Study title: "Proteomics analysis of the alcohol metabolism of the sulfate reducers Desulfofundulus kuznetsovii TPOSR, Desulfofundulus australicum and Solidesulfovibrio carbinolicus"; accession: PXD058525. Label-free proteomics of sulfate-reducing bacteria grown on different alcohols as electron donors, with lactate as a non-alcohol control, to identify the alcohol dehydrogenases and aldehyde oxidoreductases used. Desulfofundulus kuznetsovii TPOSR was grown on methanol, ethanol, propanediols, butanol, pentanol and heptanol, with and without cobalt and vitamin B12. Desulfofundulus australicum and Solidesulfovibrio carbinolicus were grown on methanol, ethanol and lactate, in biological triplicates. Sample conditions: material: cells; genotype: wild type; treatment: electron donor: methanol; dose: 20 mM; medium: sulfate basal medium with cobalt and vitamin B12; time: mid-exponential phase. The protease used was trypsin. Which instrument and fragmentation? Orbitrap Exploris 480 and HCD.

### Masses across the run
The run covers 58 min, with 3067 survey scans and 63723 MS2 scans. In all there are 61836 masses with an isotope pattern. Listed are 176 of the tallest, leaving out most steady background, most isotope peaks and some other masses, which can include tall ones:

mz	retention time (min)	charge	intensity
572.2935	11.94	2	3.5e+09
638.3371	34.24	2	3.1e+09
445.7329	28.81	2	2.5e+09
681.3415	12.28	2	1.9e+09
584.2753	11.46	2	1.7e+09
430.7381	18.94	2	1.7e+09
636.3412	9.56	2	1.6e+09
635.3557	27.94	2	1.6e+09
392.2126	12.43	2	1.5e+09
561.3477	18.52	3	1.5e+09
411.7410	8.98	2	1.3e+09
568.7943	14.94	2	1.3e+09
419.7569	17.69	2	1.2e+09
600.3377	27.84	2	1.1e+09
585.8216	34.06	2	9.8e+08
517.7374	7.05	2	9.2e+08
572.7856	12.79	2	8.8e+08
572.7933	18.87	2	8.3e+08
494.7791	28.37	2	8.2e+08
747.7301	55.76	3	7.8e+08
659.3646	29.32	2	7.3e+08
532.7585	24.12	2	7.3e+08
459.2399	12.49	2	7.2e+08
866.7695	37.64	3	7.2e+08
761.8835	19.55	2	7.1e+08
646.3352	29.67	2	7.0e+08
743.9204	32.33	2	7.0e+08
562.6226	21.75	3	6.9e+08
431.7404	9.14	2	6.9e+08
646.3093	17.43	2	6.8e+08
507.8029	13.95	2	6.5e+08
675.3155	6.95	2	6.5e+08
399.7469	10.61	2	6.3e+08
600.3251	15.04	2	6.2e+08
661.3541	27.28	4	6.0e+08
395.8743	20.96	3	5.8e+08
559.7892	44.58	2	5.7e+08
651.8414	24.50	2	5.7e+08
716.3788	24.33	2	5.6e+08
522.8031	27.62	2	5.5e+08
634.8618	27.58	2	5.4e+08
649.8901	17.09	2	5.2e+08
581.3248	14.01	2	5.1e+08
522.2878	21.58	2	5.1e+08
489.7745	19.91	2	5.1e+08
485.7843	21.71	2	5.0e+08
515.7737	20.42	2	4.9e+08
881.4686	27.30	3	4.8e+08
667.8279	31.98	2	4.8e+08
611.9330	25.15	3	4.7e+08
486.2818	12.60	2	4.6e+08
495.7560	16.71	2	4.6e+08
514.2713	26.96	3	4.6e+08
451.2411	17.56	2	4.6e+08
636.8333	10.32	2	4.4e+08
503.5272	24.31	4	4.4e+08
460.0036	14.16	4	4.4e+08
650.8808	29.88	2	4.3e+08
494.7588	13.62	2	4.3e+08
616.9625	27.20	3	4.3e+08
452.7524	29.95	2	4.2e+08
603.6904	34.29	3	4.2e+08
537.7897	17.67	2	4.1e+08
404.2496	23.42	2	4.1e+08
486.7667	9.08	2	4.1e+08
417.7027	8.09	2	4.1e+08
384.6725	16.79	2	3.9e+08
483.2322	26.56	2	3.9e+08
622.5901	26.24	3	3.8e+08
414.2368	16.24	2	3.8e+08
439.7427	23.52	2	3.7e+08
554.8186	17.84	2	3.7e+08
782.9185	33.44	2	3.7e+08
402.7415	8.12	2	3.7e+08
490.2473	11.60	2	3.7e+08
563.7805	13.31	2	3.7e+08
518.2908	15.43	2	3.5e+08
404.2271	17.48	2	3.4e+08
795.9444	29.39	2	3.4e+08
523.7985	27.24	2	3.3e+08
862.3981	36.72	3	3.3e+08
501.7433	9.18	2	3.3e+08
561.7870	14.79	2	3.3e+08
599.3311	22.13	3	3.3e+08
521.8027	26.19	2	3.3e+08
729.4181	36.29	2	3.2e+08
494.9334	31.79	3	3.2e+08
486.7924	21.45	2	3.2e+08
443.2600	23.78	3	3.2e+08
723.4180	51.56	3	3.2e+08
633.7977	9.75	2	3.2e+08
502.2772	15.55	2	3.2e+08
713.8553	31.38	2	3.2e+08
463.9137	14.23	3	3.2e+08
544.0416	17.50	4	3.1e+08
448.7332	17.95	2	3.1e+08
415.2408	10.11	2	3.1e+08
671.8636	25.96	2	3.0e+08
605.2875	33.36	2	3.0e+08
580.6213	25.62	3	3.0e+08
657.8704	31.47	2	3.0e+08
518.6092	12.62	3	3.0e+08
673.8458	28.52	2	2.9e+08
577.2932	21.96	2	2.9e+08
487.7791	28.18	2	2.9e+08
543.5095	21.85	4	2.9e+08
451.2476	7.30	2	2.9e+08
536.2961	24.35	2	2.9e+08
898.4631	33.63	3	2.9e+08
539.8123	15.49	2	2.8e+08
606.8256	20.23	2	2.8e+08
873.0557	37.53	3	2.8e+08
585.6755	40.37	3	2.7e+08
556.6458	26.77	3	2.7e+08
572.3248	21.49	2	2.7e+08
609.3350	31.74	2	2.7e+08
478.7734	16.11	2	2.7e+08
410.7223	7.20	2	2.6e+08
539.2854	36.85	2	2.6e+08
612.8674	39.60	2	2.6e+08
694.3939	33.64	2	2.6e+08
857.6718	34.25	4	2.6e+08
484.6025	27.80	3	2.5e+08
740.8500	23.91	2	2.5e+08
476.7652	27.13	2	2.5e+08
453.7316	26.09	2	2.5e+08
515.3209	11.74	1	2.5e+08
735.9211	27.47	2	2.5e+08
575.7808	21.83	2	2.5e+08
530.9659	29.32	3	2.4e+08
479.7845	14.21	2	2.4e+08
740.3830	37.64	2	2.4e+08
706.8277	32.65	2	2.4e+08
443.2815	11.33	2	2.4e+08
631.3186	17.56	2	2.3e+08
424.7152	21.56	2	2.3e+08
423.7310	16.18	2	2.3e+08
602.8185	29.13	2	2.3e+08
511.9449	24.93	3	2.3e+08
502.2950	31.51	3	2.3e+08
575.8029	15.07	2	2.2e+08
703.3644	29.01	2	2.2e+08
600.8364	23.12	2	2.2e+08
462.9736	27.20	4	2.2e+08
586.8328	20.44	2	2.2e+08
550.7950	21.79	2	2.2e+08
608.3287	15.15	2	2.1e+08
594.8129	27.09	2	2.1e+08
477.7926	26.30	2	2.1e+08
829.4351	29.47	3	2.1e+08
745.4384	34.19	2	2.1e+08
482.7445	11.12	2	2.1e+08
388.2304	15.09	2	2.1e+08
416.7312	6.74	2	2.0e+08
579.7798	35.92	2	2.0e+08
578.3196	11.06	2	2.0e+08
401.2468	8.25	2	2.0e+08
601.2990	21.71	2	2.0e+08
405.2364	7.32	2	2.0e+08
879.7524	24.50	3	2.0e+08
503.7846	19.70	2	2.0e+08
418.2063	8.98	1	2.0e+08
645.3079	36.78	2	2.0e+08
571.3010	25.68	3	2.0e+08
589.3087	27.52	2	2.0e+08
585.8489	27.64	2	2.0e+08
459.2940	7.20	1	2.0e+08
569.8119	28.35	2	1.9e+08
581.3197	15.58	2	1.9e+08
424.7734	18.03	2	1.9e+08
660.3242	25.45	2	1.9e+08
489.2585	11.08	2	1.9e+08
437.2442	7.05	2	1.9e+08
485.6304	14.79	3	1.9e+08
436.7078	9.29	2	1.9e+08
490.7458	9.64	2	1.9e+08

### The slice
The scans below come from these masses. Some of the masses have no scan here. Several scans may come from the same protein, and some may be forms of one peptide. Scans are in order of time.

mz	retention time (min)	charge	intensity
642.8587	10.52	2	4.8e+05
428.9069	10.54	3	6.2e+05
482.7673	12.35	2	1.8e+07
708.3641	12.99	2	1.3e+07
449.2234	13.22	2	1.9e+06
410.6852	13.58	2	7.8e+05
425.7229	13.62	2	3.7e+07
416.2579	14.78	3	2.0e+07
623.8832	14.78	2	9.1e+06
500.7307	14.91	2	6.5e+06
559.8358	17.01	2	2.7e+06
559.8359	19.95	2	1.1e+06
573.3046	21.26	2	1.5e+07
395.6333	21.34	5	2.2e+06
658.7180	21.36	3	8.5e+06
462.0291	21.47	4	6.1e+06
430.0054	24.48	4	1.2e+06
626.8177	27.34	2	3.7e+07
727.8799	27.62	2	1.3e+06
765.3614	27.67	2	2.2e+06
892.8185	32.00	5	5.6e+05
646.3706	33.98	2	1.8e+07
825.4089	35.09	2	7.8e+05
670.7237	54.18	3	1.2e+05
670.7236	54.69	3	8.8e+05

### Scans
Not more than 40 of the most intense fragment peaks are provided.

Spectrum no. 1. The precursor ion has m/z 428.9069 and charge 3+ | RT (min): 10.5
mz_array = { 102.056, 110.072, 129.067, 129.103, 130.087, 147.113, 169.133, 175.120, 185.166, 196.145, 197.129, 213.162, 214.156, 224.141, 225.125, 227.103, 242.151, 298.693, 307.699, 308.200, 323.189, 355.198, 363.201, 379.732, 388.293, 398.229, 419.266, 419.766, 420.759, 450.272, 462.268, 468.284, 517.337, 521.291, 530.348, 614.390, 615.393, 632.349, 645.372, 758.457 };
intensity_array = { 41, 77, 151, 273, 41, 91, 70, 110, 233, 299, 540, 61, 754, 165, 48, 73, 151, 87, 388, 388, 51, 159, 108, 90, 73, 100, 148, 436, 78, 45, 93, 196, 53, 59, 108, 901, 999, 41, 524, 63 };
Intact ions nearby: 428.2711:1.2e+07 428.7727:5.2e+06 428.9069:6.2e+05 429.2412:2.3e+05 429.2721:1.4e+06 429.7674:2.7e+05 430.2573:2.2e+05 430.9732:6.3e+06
Shortlist: {"LSRLESHVTSR": "90%"}
From: Envelope stress response membrane protein PspC (C3Y92_03505, A0A4P6HH92, Solidesulfovibrio carbinolicus)
What each peak is:
102.056 imm E
110.072 imm H
175.120 y(1)
363.201 y(3)
462.268 y(4)

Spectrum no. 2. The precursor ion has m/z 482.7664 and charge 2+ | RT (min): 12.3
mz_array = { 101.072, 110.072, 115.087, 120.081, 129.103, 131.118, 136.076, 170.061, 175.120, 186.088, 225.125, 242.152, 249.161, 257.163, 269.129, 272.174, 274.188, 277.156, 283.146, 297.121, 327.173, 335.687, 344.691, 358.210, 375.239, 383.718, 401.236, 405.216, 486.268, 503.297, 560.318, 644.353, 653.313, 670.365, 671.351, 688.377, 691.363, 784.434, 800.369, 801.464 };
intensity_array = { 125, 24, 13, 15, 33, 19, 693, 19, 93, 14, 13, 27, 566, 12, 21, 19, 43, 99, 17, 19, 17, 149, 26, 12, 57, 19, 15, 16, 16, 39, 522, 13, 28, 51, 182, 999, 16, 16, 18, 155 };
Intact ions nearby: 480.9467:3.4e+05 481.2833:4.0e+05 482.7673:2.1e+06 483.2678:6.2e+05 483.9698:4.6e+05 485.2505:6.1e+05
Shortlist: {"YLQGQTVR": "99%"}
From: Ribonucleoside-diphosphate reductase (C3Y92_19175, A0A4P6HQG1, Solidesulfovibrio carbinolicus)
What each peak is:
101.072 imm Q
136.076 imm Y
175.120 y(1)
186.088 internal-QG
242.152 internal-LQ
249.161 a(2)
257.163 y(2)-NH3
274.188 y(2)
277.156 b(2)
335.687 y(6)-H2O 2+
344.691 y(6) 2+
358.210 y(3)-NH3
375.239 y(3)
401.236 y(7) 2+
405.216 b(3)
486.268 y(4)-NH3
503.297 y(4)
560.318 y(5)
670.365 y(6)-H2O
671.351 y(6)-NH3
688.377 y(6)
784.434 y(7)-NH3
801.464 y(7)

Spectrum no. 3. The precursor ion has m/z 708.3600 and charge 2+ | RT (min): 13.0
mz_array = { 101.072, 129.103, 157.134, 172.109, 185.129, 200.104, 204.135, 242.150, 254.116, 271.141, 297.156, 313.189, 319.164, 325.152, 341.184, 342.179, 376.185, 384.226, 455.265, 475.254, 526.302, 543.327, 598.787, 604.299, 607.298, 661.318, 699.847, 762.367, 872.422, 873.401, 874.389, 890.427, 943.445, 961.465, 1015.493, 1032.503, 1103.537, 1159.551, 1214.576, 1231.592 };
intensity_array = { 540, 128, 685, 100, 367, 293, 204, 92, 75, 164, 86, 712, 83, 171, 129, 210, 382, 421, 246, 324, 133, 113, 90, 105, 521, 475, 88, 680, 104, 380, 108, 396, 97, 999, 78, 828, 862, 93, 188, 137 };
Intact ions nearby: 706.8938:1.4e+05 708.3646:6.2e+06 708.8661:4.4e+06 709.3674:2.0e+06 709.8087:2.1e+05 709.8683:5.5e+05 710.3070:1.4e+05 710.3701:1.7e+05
Shortlist: {"AIQAAAQTGEVGDGK": "90%"}
From: Transcriptional regulator (C3Y92_04560, A0A4V0YQJ8, Solidesulfovibrio carbinolicus)
What each peak is:
101.072 imm Q
129.103 y(1)-H2O
157.134 a(2)
172.109 internal-QA-CO
185.129 b(2)
200.104 internal-QA
204.135 y(2)
242.150 internal-IQ
271.141 internal-QAA
313.189 b(3)
319.164 y(3)
342.179 internal-QAAA
376.185 y(4)
384.226 b(4)
455.265 b(5)
475.254 y(5)
526.302 b(6)
604.299 y(6)
607.298 y(13)-H2O 2+
661.318 y(7)
699.847 p-NH3 2+
762.367 y(8)
872.422 y(9)-H2O
873.401 y(9)-NH3
890.427 y(9)
943.445 y(10)-H2O
961.465 y(10)
1032.503 y(11)
1103.537 y(12)
1214.576 y(13)-NH3
1231.592 y(13)

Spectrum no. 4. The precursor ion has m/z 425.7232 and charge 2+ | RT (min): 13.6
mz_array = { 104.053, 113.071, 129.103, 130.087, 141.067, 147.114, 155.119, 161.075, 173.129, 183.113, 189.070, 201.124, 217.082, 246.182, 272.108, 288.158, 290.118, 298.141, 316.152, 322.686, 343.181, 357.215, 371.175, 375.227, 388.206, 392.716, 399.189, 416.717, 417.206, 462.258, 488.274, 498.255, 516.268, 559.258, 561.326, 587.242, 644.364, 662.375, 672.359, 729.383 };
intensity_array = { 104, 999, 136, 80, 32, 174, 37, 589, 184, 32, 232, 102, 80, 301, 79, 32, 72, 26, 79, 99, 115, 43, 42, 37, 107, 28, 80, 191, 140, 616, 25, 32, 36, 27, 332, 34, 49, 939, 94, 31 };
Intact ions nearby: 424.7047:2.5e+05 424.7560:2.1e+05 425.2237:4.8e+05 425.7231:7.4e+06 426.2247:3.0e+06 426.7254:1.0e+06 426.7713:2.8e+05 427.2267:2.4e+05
Shortlist: {"GMTVSEVK": "99%"}
From: Transcriptional regulator (C3Y92_04560, A0A4V0YQJ8, Solidesulfovibrio carbinolicus)
What each peak is:
104.053 imm M
129.103 y(1)-H2O
130.087 y(1)-NH3
147.114 y(1)
161.075 a(2)
173.129 internal-TV-CO
183.113 internal-TV-H2O
189.070 b(2)
201.124 internal-TV
217.082 internal-SE
246.182 y(2)
272.108 b(3)-H2O
288.158 internal-TVS
290.118 b(3)
298.141 internal-VSE-H2O
316.152 internal-VSE
322.686 y(6)-H2O 2+
357.215 y(3)-H2O
371.175 b(4)-H2O
375.227 y(3)
388.206 y(7)-H2O 2+
416.717 p-H2O 2+
417.206 p-NH3 2+
462.258 y(4)
561.326 y(5)
644.364 y(6)-H2O
662.375 y(6)

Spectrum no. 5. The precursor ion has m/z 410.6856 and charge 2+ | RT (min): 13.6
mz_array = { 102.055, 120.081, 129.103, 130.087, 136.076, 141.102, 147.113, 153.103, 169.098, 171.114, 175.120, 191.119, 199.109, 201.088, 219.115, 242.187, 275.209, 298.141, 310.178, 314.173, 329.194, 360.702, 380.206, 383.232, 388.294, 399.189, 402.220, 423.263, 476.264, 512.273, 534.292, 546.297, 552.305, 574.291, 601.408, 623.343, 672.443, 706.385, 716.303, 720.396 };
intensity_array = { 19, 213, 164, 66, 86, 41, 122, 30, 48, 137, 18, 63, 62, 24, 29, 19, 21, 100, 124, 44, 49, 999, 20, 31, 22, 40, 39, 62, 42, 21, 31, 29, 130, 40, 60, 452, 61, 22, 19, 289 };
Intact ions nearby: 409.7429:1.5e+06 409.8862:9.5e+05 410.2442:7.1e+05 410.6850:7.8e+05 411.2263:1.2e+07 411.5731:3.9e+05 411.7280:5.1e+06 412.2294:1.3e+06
Shortlist: {"NDDFPGR": "90%"}
From: Envelope stress response membrane protein PspC (C3Y92_03505, A0A4P6HH92, Solidesulfovibrio carbinolicus)
What each peak is:
120.081 imm F
175.120 y(1)
329.194 y(3)
476.264 y(4)

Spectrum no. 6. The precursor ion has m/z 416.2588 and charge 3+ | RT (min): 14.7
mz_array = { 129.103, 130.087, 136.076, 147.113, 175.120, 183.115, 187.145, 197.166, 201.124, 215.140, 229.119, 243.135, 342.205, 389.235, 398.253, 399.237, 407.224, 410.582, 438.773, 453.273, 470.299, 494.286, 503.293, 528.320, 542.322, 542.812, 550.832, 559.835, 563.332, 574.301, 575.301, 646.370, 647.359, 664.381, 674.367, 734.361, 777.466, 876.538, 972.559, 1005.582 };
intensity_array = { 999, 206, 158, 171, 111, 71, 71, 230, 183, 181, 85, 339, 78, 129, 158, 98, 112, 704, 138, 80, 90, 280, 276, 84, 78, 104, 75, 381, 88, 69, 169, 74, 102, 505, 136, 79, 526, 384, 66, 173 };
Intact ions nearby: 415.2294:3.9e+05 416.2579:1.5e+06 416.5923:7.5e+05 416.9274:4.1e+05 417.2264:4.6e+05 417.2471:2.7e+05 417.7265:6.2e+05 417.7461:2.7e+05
Shortlist: {"KIEVITRPYK": "99%"}
From: Transcriptional regulator (C3Y92_04560, A0A4V0YQJ8, Solidesulfovibrio carbinolicus)
What each peak is:
129.103 y(1)-H2O
130.087 y(1)-NH3
136.076 imm Y
147.113 y(1)
187.145 internal-IT-CO
201.124 internal-EV-CO
215.140 internal-IT
229.119 internal-EV
243.135 internal-IE
342.205 internal-IEV
389.235 y(6) 2+
407.224 y(3)
410.582 p-NH3 3+
438.773 y(7) 2+
453.273 b(4)-NH3
470.299 b(4)
494.286 y(8)-H2O 2+
503.293 y(8) 2+
542.322 b(9)-NH3 2+
550.832 b(9) 2+
559.835 y(9) 2+
563.332 y(4)
646.370 y(5)-H2O
647.359 y(5)-NH3
664.381 y(5)
777.466 y(6)
876.538 y(7)
1005.582 y(8)

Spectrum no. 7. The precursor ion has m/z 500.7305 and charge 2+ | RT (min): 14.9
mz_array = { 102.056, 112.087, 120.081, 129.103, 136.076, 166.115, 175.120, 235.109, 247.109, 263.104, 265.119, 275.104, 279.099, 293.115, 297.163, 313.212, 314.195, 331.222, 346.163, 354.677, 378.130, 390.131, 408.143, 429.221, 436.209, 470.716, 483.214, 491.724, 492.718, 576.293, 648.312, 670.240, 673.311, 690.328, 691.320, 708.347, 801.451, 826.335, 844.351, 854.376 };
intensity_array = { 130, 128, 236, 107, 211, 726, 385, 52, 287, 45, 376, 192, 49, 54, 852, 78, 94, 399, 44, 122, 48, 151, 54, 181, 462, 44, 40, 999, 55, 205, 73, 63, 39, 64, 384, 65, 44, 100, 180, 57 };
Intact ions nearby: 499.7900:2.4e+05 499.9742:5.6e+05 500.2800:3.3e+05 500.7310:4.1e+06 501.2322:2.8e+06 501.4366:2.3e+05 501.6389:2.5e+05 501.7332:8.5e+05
Shortlist: {"EYDFDRR": "95%"}
From: Envelope stress response membrane protein PspC (C3Y92_03505, A0A4P6HH92, Solidesulfovibrio carbinolicus)
What each peak is:
102.056 a(1)
112.087 imm R-NH3
120.081 imm F
136.076 imm Y
175.120 y(1)
235.109 internal-DF-CO
263.104 internal-DF
265.119 a(2)
275.104 b(2)-H2O
279.099 internal-YD
293.115 b(2)
297.163 y(4) 2+
313.212 y(2)-H2O
314.195 y(2)-NH3
331.222 y(2)
346.163 y(5)-NH3 2+
354.677 y(5) 2+
378.130 internal-DFD
390.131 b(3)-H2O
408.143 b(3)
429.221 y(3)-NH3
436.209 y(6) 2+
491.724 p-H2O 2+
576.293 y(4)-NH3
670.240 b(5)
691.320 y(5)-NH3
708.347 y(5)
826.335 b(6)
854.376 y(6)-NH3

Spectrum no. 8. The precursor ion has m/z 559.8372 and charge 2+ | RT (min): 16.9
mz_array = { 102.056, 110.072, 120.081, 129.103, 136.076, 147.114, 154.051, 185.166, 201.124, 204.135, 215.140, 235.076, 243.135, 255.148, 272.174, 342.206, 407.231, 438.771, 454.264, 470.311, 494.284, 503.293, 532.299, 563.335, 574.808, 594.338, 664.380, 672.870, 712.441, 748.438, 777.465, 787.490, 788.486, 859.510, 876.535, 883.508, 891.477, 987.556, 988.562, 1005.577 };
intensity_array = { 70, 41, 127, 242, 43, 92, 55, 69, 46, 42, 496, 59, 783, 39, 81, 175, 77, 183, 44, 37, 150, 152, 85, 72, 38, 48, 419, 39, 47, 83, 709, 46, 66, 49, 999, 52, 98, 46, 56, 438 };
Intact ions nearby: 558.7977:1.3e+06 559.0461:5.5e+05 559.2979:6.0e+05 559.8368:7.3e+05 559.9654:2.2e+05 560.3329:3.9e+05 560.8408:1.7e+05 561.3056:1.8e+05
Against scan 6, this peptide measures about 128.09 Da lighter. Recurring here: that scan's y(3), y(4), y(5), y(6), y(7), y(7) 2+, y(8) and y(8) 2+. Shifted by that mass: scan 6's b(4) to 342.206 (b(3) here).
Shortlist: {"IEVITRPYK": "99%"}
From: Transcriptional regulator (C3Y92_04560, A0A4V0YQJ8, Solidesulfovibrio carbinolicus)
What each peak is:
102.056 imm E
129.103 y(1)-H2O
136.076 imm Y
147.114 y(1)
215.140 a(2)
243.135 b(2)
342.206 b(3)
407.231 y(3)
438.771 y(7) 2+
470.311 internal-VITR
494.284 y(8)-H2O 2+
503.293 y(8) 2+
563.335 y(4)
664.380 y(5)
712.441 b(6)
777.465 y(6)
859.510 y(7)-NH3
876.535 y(7)
988.562 y(8)-NH3
1005.577 y(8)

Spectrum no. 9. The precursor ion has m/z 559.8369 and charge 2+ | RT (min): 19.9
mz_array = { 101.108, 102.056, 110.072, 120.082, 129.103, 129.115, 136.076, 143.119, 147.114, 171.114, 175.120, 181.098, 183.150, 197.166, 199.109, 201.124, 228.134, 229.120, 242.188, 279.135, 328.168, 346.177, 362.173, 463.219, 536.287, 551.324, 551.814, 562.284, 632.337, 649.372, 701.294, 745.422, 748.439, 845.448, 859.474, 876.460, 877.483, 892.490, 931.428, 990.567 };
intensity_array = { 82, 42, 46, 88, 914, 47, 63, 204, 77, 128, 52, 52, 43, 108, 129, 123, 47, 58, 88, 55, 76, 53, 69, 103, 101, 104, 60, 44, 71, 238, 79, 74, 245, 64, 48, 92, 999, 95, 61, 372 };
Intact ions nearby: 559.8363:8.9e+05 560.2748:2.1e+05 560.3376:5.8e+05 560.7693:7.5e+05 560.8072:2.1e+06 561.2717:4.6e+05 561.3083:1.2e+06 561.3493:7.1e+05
Compared with scan 6, the neutral mass is about 128.10 Da lighter. Shifted by that mass: that scan's y(3) to 279.135 (y(2) here), y(5) to 536.287 (y(4) here), y(6) to 649.372 (y(5) here), y(7) to 748.439 (y(6) here), y(8) to 877.483 (y(7) here).
Shortlist: {"KIEVITRPY": "99%"}
From: Transcriptional regulator (C3Y92_04560, A0A4V0YQJ8, Solidesulfovibrio carbinolicus)
What each peak is:
101.108 a(1)
102.056 imm E
129.115 imm R
136.076 imm Y
201.124 internal-EV-CO
229.120 internal-EV
242.188 b(2)
279.135 y(2)
536.287 y(4)
551.324 p-NH3 2+
649.372 y(5)
748.439 y(6)
859.474 y(7)-H2O
877.483 y(7)
990.567 y(8)

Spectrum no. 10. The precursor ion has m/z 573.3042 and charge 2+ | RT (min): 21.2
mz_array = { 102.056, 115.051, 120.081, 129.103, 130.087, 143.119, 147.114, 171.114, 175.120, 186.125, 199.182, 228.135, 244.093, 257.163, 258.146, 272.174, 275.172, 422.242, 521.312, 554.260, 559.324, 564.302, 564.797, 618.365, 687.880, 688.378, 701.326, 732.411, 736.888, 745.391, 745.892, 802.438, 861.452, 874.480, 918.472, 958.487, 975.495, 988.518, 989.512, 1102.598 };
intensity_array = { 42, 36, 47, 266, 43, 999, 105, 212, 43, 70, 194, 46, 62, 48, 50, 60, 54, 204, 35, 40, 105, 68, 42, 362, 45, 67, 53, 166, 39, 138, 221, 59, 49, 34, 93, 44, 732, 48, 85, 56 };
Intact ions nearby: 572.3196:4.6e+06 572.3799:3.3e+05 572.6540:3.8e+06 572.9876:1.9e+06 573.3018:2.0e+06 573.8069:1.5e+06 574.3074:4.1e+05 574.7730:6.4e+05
Shortlist: {"GIGGENPVFQK": "99%"}
From: Ribonucleoside-diphosphate reductase (C3Y92_19175, A0A4P6HQG1, Solidesulfovibrio carbinolicus)
What each peak is:
102.056 imm E
115.051 internal-GG
120.081 imm F
129.103 y(1)-H2O
130.087 y(1)-NH3
143.119 a(2)
147.114 y(1)
171.114 b(2)
228.135 b(3)
244.093 internal-EN
257.163 y(2)-H2O
258.146 y(2)-NH3
275.172 y(2)
422.242 y(3)
521.312 y(4)
564.302 p-H2O 2+
564.797 p-NH3 2+
618.365 y(5)
732.411 y(6)
861.452 y(7)
918.472 y(8)
975.495 y(9)

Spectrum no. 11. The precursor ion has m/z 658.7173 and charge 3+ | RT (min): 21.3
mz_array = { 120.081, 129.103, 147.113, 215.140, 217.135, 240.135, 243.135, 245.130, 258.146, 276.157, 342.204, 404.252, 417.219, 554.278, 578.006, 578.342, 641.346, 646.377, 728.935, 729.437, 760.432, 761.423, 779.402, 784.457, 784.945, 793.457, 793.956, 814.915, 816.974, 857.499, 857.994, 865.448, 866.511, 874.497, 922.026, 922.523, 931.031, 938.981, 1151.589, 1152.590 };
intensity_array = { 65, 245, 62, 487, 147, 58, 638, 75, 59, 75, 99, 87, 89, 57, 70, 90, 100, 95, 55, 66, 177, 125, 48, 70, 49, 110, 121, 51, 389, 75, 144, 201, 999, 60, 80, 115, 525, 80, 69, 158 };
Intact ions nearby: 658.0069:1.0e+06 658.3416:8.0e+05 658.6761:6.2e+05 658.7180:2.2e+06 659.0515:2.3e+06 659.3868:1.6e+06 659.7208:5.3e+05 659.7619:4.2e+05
Relative to scan 8, the neutral mass is about 855.47 Da heavier. The peaks in common include that scan's b(2), b(3) and y(1). Shifted by that mass, divided by the ion's charge: that scan's y(7) 2+ to 866.511 (y(14) 2+ here), y(8) 2+ to 931.031 (y(15) 2+ here).
Shortlist: {"IEVITRPYKLDEIKEK": "99%"}
From: Transcriptional regulator (C3Y92_04560, A0A4V0YQJ8, Solidesulfovibrio carbinolicus)
What each peak is:
129.103 y(1)-H2O
147.113 y(1)
215.140 a(2)
243.135 b(2)
258.146 y(2)-H2O
276.157 y(2)
342.204 b(3)
404.252 y(3)
578.006 y(14) 3+
578.342 y(14) 3+ 13C
646.377 y(5)
760.432 y(12) 2+
816.974 y(13) 2+
857.499 y(14)-H2O 2+
857.994 y(14)-NH3 2+
866.511 y(14) 2+
874.497 y(7)
922.026 y(15)-H2O 2+
922.523 y(15)-NH3 2+
931.031 y(15) 2+

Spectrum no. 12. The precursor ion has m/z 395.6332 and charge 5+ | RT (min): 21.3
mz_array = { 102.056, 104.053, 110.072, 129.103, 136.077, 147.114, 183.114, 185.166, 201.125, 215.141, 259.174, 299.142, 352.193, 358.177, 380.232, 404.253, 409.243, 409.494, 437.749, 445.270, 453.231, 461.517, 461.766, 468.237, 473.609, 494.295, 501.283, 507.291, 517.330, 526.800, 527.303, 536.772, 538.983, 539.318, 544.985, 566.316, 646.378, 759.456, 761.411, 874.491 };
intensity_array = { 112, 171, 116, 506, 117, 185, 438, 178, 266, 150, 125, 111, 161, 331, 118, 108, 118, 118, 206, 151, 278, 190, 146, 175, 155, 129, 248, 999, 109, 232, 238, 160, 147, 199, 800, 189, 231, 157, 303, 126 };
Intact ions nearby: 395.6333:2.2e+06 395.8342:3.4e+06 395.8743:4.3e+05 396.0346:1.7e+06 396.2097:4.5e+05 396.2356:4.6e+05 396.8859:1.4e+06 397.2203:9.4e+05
The same neutral mass as scan 11, in a different charge state and at about the same time. Shared peaks include scan 11's y(1), y(3), y(5) and y(7).
Shortlist: {"IEVITRPYKLDEIKEK": "99%"}
From: Transcriptional regulator (C3Y92_04560, A0A4V0YQJ8, Solidesulfovibrio carbinolicus)
What each peak is:
102.056 imm E
129.103 y(1)-H2O
136.077 imm Y
147.114 y(1)
215.141 a(2)
259.174 y(4) 2+
404.253 y(3)
437.749 y(7) 2+
473.609 y(11) 3+
507.291 y(12) 3+
517.330 y(4)
544.985 y(13) 3+
646.378 y(5)
761.411 y(6)
874.491 y(7)

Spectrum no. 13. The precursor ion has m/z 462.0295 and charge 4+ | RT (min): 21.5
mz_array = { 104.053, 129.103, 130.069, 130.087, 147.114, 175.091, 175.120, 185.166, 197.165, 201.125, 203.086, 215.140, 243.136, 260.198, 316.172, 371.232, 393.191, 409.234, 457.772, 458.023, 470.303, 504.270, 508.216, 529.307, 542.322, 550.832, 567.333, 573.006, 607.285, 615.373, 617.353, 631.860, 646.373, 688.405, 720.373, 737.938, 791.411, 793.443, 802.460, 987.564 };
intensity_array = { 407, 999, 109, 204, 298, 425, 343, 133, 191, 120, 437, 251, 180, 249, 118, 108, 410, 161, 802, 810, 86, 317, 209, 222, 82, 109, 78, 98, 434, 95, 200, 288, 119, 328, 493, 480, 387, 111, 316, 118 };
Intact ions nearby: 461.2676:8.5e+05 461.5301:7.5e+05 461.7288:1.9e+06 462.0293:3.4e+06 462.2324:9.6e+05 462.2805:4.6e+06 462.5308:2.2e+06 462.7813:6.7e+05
Relative to scan 6, the neutral mass is about 598.33 Da heavier. The peaks in common include scan 6's b(4), b(9) 2+ and y(1). Shifted by that mass, divided by the ion's charge: that scan's y(6) 2+ to 688.405 (y(11) 2+ here), y(7) 2+ to 737.938 (y(12) 2+ here), y(8) 2+ to 802.460 (y(13) 2+ here).
Shortlist: {"KIEVITRPYKLDEIK": "99%"}
From: Transcriptional regulator (C3Y92_04560, A0A4V0YQJ8, Solidesulfovibrio carbinolicus)
What each peak is:
129.103 y(1)-H2O
130.087 y(1)-NH3
147.114 y(1)
260.198 y(2)
371.232 b(3)
457.772 p-NH3 4+
458.023 p-NH3 4+ 13C
470.303 b(4)
504.270 y(4)
529.307 b(13) 3+
542.322 b(9)-NH3 2+
550.832 b(9) 2+
573.006 y(14) 3+
617.353 y(5)
631.860 y(10) 2+
688.405 y(11) 2+
737.938 y(12) 2+
802.460 y(13) 2+
987.564 y(8)-H2O

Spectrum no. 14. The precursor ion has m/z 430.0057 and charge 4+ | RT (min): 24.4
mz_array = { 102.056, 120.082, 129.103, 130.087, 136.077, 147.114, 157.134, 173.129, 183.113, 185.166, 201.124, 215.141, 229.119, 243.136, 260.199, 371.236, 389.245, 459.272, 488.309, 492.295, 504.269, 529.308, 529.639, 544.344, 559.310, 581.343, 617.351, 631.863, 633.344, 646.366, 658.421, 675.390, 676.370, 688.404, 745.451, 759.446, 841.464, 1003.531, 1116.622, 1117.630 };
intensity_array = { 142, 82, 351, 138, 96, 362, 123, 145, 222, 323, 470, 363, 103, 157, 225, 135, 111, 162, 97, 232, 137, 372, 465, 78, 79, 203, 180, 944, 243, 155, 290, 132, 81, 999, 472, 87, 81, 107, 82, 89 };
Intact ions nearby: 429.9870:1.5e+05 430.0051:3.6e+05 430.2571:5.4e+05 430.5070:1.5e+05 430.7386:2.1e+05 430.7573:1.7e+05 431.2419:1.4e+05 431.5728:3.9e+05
Compared with scan 13, this peptide measures about 128.10 Da lighter. Recurring here: that scan's y(1), y(2), y(4), y(5), y(10) 2+ and y(11) 2+. Moved by the same mass: that scan's b(3) to 243.136 (b(2) here).
Shortlist: {"IEVITRPYKLDEIK": "99%"}
From: Transcriptional regulator (C3Y92_04560, A0A4V0YQJ8, Solidesulfovibrio carbinolicus)
What each peak is:
102.056 imm E
129.103 y(1)-H2O
130.087 y(1)-NH3
136.077 imm Y
147.114 y(1)
201.124 internal-EV-CO
215.141 a(2)
229.119 internal-EV
243.136 b(2)
260.199 y(2)
371.236 y(3)-H2O
389.245 y(3)
459.272 y(11) 3+
492.295 y(12) 3+
504.269 y(4)
581.343 y(9) 2+
617.351 y(5)
631.863 y(10) 2+
688.404 y(11) 2+
745.451 y(6)

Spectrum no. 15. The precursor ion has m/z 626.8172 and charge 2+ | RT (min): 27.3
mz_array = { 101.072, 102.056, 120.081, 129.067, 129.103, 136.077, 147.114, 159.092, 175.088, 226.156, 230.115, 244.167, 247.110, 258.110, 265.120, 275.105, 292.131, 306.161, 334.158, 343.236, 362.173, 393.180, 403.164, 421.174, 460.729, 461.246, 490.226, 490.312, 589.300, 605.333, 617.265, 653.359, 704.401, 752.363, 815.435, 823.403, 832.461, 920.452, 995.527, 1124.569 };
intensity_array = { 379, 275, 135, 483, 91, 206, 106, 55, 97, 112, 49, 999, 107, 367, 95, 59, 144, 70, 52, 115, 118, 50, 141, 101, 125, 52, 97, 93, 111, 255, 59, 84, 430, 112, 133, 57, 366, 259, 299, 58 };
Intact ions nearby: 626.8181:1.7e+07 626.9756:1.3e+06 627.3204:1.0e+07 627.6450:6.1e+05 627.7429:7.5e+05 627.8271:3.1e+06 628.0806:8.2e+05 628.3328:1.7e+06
Shortlist: {"GAEYQVDFVPK": "99%"}
From: Transcriptional regulator (C3Y92_04560, A0A4V0YQJ8, Solidesulfovibrio carbinolicus)
What each peak is:
101.072 a(2)
102.056 imm E
120.081 imm F
129.067 b(2)
129.103 y(1)-H2O
136.077 imm Y
147.114 y(1)
226.156 y(2)-H2O
230.115 a(3)
244.167 y(2)
258.110 b(3)
292.131 internal-YQ
343.236 y(3)
362.173 internal-VDF
393.180 a(4)
403.164 b(4)-H2O
421.174 b(4)
589.300 y(10)-H2O 2+
605.333 y(5)
704.401 y(6)
815.435 y(7)-NH3
832.461 y(7)
995.527 y(8)
1124.569 y(9)

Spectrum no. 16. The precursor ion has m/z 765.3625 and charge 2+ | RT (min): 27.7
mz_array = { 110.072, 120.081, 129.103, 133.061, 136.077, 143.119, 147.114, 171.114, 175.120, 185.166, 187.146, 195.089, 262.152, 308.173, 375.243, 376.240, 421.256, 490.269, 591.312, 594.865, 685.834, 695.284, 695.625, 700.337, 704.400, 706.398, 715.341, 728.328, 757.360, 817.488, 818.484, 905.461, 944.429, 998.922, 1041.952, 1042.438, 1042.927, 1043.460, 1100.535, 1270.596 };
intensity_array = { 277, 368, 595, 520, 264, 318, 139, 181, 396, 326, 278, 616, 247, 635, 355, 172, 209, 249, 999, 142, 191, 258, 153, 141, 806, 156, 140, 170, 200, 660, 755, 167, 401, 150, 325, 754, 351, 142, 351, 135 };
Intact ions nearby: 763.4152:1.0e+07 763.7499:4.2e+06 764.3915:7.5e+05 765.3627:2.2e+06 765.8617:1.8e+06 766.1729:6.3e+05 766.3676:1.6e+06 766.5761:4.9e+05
Shortlist: no reliable match

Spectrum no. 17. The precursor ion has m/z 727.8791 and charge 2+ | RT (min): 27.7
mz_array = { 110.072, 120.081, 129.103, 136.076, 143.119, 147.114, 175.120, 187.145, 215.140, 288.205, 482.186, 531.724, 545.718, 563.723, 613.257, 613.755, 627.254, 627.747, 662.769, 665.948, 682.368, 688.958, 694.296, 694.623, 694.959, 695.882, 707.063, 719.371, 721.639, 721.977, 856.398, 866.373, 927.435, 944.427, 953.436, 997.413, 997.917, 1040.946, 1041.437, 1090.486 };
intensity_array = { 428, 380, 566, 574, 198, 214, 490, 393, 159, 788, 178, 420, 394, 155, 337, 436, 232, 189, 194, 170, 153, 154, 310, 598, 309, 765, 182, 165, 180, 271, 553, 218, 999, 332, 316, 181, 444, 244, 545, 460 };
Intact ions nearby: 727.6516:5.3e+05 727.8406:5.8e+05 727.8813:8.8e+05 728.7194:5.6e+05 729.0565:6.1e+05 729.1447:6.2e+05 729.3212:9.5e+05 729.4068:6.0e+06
Shortlist: {"M[+15.9949]RPDIVFGFTQK": "60%"}
From: Ribonucleoside-diphosphate reductase (C3Y92_19175, A0A4P6HQG1, Solidesulfovibrio carbinolicus), if the peptide is right
What each peak is:
120.081 imm F
129.103 y(1)-H2O
147.114 y(1)
695.882 p-CH4SO 2+
719.371 p-NH3 2+

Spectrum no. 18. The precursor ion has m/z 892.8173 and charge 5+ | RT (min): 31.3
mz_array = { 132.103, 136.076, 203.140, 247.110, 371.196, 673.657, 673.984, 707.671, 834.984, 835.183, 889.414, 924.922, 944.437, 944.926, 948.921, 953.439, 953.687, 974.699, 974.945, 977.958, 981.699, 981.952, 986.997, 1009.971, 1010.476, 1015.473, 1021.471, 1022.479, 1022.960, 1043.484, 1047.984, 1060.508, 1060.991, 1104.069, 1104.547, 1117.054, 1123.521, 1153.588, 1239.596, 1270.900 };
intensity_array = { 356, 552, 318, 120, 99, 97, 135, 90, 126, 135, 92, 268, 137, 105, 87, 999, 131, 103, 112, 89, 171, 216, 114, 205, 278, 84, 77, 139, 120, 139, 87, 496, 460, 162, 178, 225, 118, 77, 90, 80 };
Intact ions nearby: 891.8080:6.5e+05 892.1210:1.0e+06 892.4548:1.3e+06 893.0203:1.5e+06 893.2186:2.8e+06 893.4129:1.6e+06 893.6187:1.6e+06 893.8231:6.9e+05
Shortlist: no reliable match

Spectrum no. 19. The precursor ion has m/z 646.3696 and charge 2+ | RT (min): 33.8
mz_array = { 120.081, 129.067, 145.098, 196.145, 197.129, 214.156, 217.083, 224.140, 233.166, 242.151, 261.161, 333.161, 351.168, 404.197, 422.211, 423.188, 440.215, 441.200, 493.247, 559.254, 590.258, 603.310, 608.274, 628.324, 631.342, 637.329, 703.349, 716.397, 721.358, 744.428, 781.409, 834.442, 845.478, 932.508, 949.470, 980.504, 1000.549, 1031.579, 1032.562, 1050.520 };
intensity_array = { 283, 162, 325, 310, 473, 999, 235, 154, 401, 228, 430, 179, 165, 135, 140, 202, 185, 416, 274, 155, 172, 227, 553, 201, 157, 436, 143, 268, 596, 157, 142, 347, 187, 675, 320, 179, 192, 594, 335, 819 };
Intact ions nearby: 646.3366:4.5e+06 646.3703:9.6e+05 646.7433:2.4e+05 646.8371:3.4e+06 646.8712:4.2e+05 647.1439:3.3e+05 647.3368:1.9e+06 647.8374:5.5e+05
Shortlist: {"IFVSTIDEVIR": "99%"}
From: Transcriptional regulator (C3Y92_04560, A0A4V0YQJ8, Solidesulfovibrio carbinolicus)
What each peak is:
120.081 imm F
233.166 a(2)
261.161 b(2)
631.342 y(5)
744.428 y(6)
845.478 y(7)
932.508 y(8)
1031.579 y(9)
Apparently also in the isolation window: QITDLLDAAGM[+15.9949]K (2+), giving b(2) 242.151, y(3) 351.168, y(4) 422.211, y(5) 493.247, y(6) 608.274, y(7) 721.358, y(8) 834.442, y(9) 949.470, y(10) 1050.520

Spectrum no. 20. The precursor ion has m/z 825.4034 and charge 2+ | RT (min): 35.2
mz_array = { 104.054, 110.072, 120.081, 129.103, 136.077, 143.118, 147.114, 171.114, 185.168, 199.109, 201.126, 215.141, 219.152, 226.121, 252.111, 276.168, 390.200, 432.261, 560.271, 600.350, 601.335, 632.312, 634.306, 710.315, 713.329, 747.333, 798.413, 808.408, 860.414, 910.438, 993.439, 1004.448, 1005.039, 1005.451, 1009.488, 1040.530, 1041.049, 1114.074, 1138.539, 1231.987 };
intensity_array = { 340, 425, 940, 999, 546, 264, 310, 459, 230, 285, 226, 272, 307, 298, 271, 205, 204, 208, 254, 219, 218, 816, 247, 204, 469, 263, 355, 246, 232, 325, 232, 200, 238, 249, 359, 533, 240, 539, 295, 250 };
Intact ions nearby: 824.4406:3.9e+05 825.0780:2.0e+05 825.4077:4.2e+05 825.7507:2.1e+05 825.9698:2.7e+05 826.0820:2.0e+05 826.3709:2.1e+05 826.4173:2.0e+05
Shortlist: no confident match

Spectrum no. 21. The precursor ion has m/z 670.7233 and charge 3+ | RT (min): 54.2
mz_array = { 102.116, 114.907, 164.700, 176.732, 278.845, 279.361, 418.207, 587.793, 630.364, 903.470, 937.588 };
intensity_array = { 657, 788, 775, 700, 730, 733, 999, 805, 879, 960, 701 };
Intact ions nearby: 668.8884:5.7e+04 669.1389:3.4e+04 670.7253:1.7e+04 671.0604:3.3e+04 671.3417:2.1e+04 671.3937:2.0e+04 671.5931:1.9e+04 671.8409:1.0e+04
Shortlist: {"KGLLLSIPDAVSWVLENR": "60%"}
From: Ribonucleoside-diphosphate reductase (C3Y92_19175, A0A4P6HQG1, Solidesulfovibrio carbinolicus), if the peptide is right
What each peak is:
418.207 y(3)
630.364 y(5)
903.470 y(7)
937.588 b(9)

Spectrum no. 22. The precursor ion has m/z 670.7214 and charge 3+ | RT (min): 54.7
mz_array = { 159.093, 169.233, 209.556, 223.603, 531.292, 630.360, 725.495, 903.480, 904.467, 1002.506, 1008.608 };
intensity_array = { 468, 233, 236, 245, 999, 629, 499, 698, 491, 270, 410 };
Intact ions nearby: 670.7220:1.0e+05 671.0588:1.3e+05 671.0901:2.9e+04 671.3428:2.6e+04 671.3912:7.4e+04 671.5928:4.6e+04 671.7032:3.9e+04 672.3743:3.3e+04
Shortlist: {"KGLLLSIPDAVSWVLENR": "90%"}
From: Ribonucleoside-diphosphate reductase (C3Y92_19175, A0A4P6HQG1, Solidesulfovibrio carbinolicus)
What each peak is:
159.093 imm W
531.292 y(4)
630.360 y(5)
725.495 b(7)
903.480 y(7)
1008.608 b(10)

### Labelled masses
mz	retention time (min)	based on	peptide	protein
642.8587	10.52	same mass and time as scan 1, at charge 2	LSRLESHVTSR	Envelope stress response membrane protein PspC (A0A4P6HH92)
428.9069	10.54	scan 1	LSRLESHVTSR	Envelope stress response membrane protein PspC (A0A4P6HH92)
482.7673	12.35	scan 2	YLQGQTVR	Ribonucleoside-diphosphate reductase (A0A4P6HQG1)
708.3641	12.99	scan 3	AIQAAAQTGEVGDGK	Transcriptional regulator (A0A4V0YQJ8)
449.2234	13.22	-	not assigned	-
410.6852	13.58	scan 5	NDDFPGR	Envelope stress response membrane protein PspC (A0A4P6HH92)
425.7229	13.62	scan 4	GMTVSEVK	Transcriptional regulator (A0A4V0YQJ8)
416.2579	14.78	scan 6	KIEVITRPYK	Transcriptional regulator (A0A4V0YQJ8)
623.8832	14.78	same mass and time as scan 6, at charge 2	KIEVITRPYK	Transcriptional regulator (A0A4V0YQJ8)
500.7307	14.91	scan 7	EYDFDRR	Envelope stress response membrane protein PspC (A0A4P6HH92)
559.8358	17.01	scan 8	IEVITRPYK	Transcriptional regulator (A0A4V0YQJ8)
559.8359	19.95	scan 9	KIEVITRPY	Transcriptional regulator (A0A4V0YQJ8)
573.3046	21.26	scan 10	GIGGENPVFQK	Ribonucleoside-diphosphate reductase (A0A4P6HQG1)
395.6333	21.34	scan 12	IEVITRPYKLDEIKEK	Transcriptional regulator (A0A4V0YQJ8)
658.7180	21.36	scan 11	IEVITRPYKLDEIKEK	Transcriptional regulator (A0A4V0YQJ8)
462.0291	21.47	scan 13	KIEVITRPYKLDEIK	Transcriptional regulator (A0A4V0YQJ8)
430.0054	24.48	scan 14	IEVITRPYKLDEIK	Transcriptional regulator (A0A4V0YQJ8)
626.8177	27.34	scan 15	GAEYQVDFVPK	Transcriptional regulator (A0A4V0YQJ8)
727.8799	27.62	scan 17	M[+15.9949]RPDIVFGFTQK (uncertain)	Ribonucleoside-diphosphate reductase (A0A4P6HQG1), if the peptide is right
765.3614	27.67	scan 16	not assigned	-
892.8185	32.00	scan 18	not assigned	-
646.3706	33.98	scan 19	IFVSTIDEVIR	Transcriptional regulator (A0A4V0YQJ8)
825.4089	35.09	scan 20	not assigned	-
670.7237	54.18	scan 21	KGLLLSIPDAVSWVLENR (uncertain)	Ribonucleoside-diphosphate reductase (A0A4P6HQG1), if the peptide is right
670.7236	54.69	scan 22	KGLLLSIPDAVSWVLENR	Ribonucleoside-diphosphate reductase (A0A4P6HQG1)

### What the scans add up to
- Scans 1, 5 and 7: 3 peptides of Envelope stress response membrane protein PspC (C3Y92_03505, A0A4P6HH92, Solidesulfovibrio carbinolicus). These scans cover residues 5-11 and 101-118 of its 122 residues.
- Scans 2, 10 and 22: 3 peptides of Ribonucleoside-diphosphate reductase (C3Y92_19175, A0A4P6HQG1, Solidesulfovibrio carbinolicus). These scans cover residues 1024-1060 of its 1096 residues. Scans 17 and 21 may belong here too.
- Scans 3, 4, 6, 8, 9, 11, 12, 13, 14, 15 and 19: 10 peptides of Transcriptional regulator (C3Y92_04560, A0A4V0YQJ8, Solidesulfovibrio carbinolicus). These scans cover residues 3-19, 27-34, 48-58 and 76-101 of its 112 residues.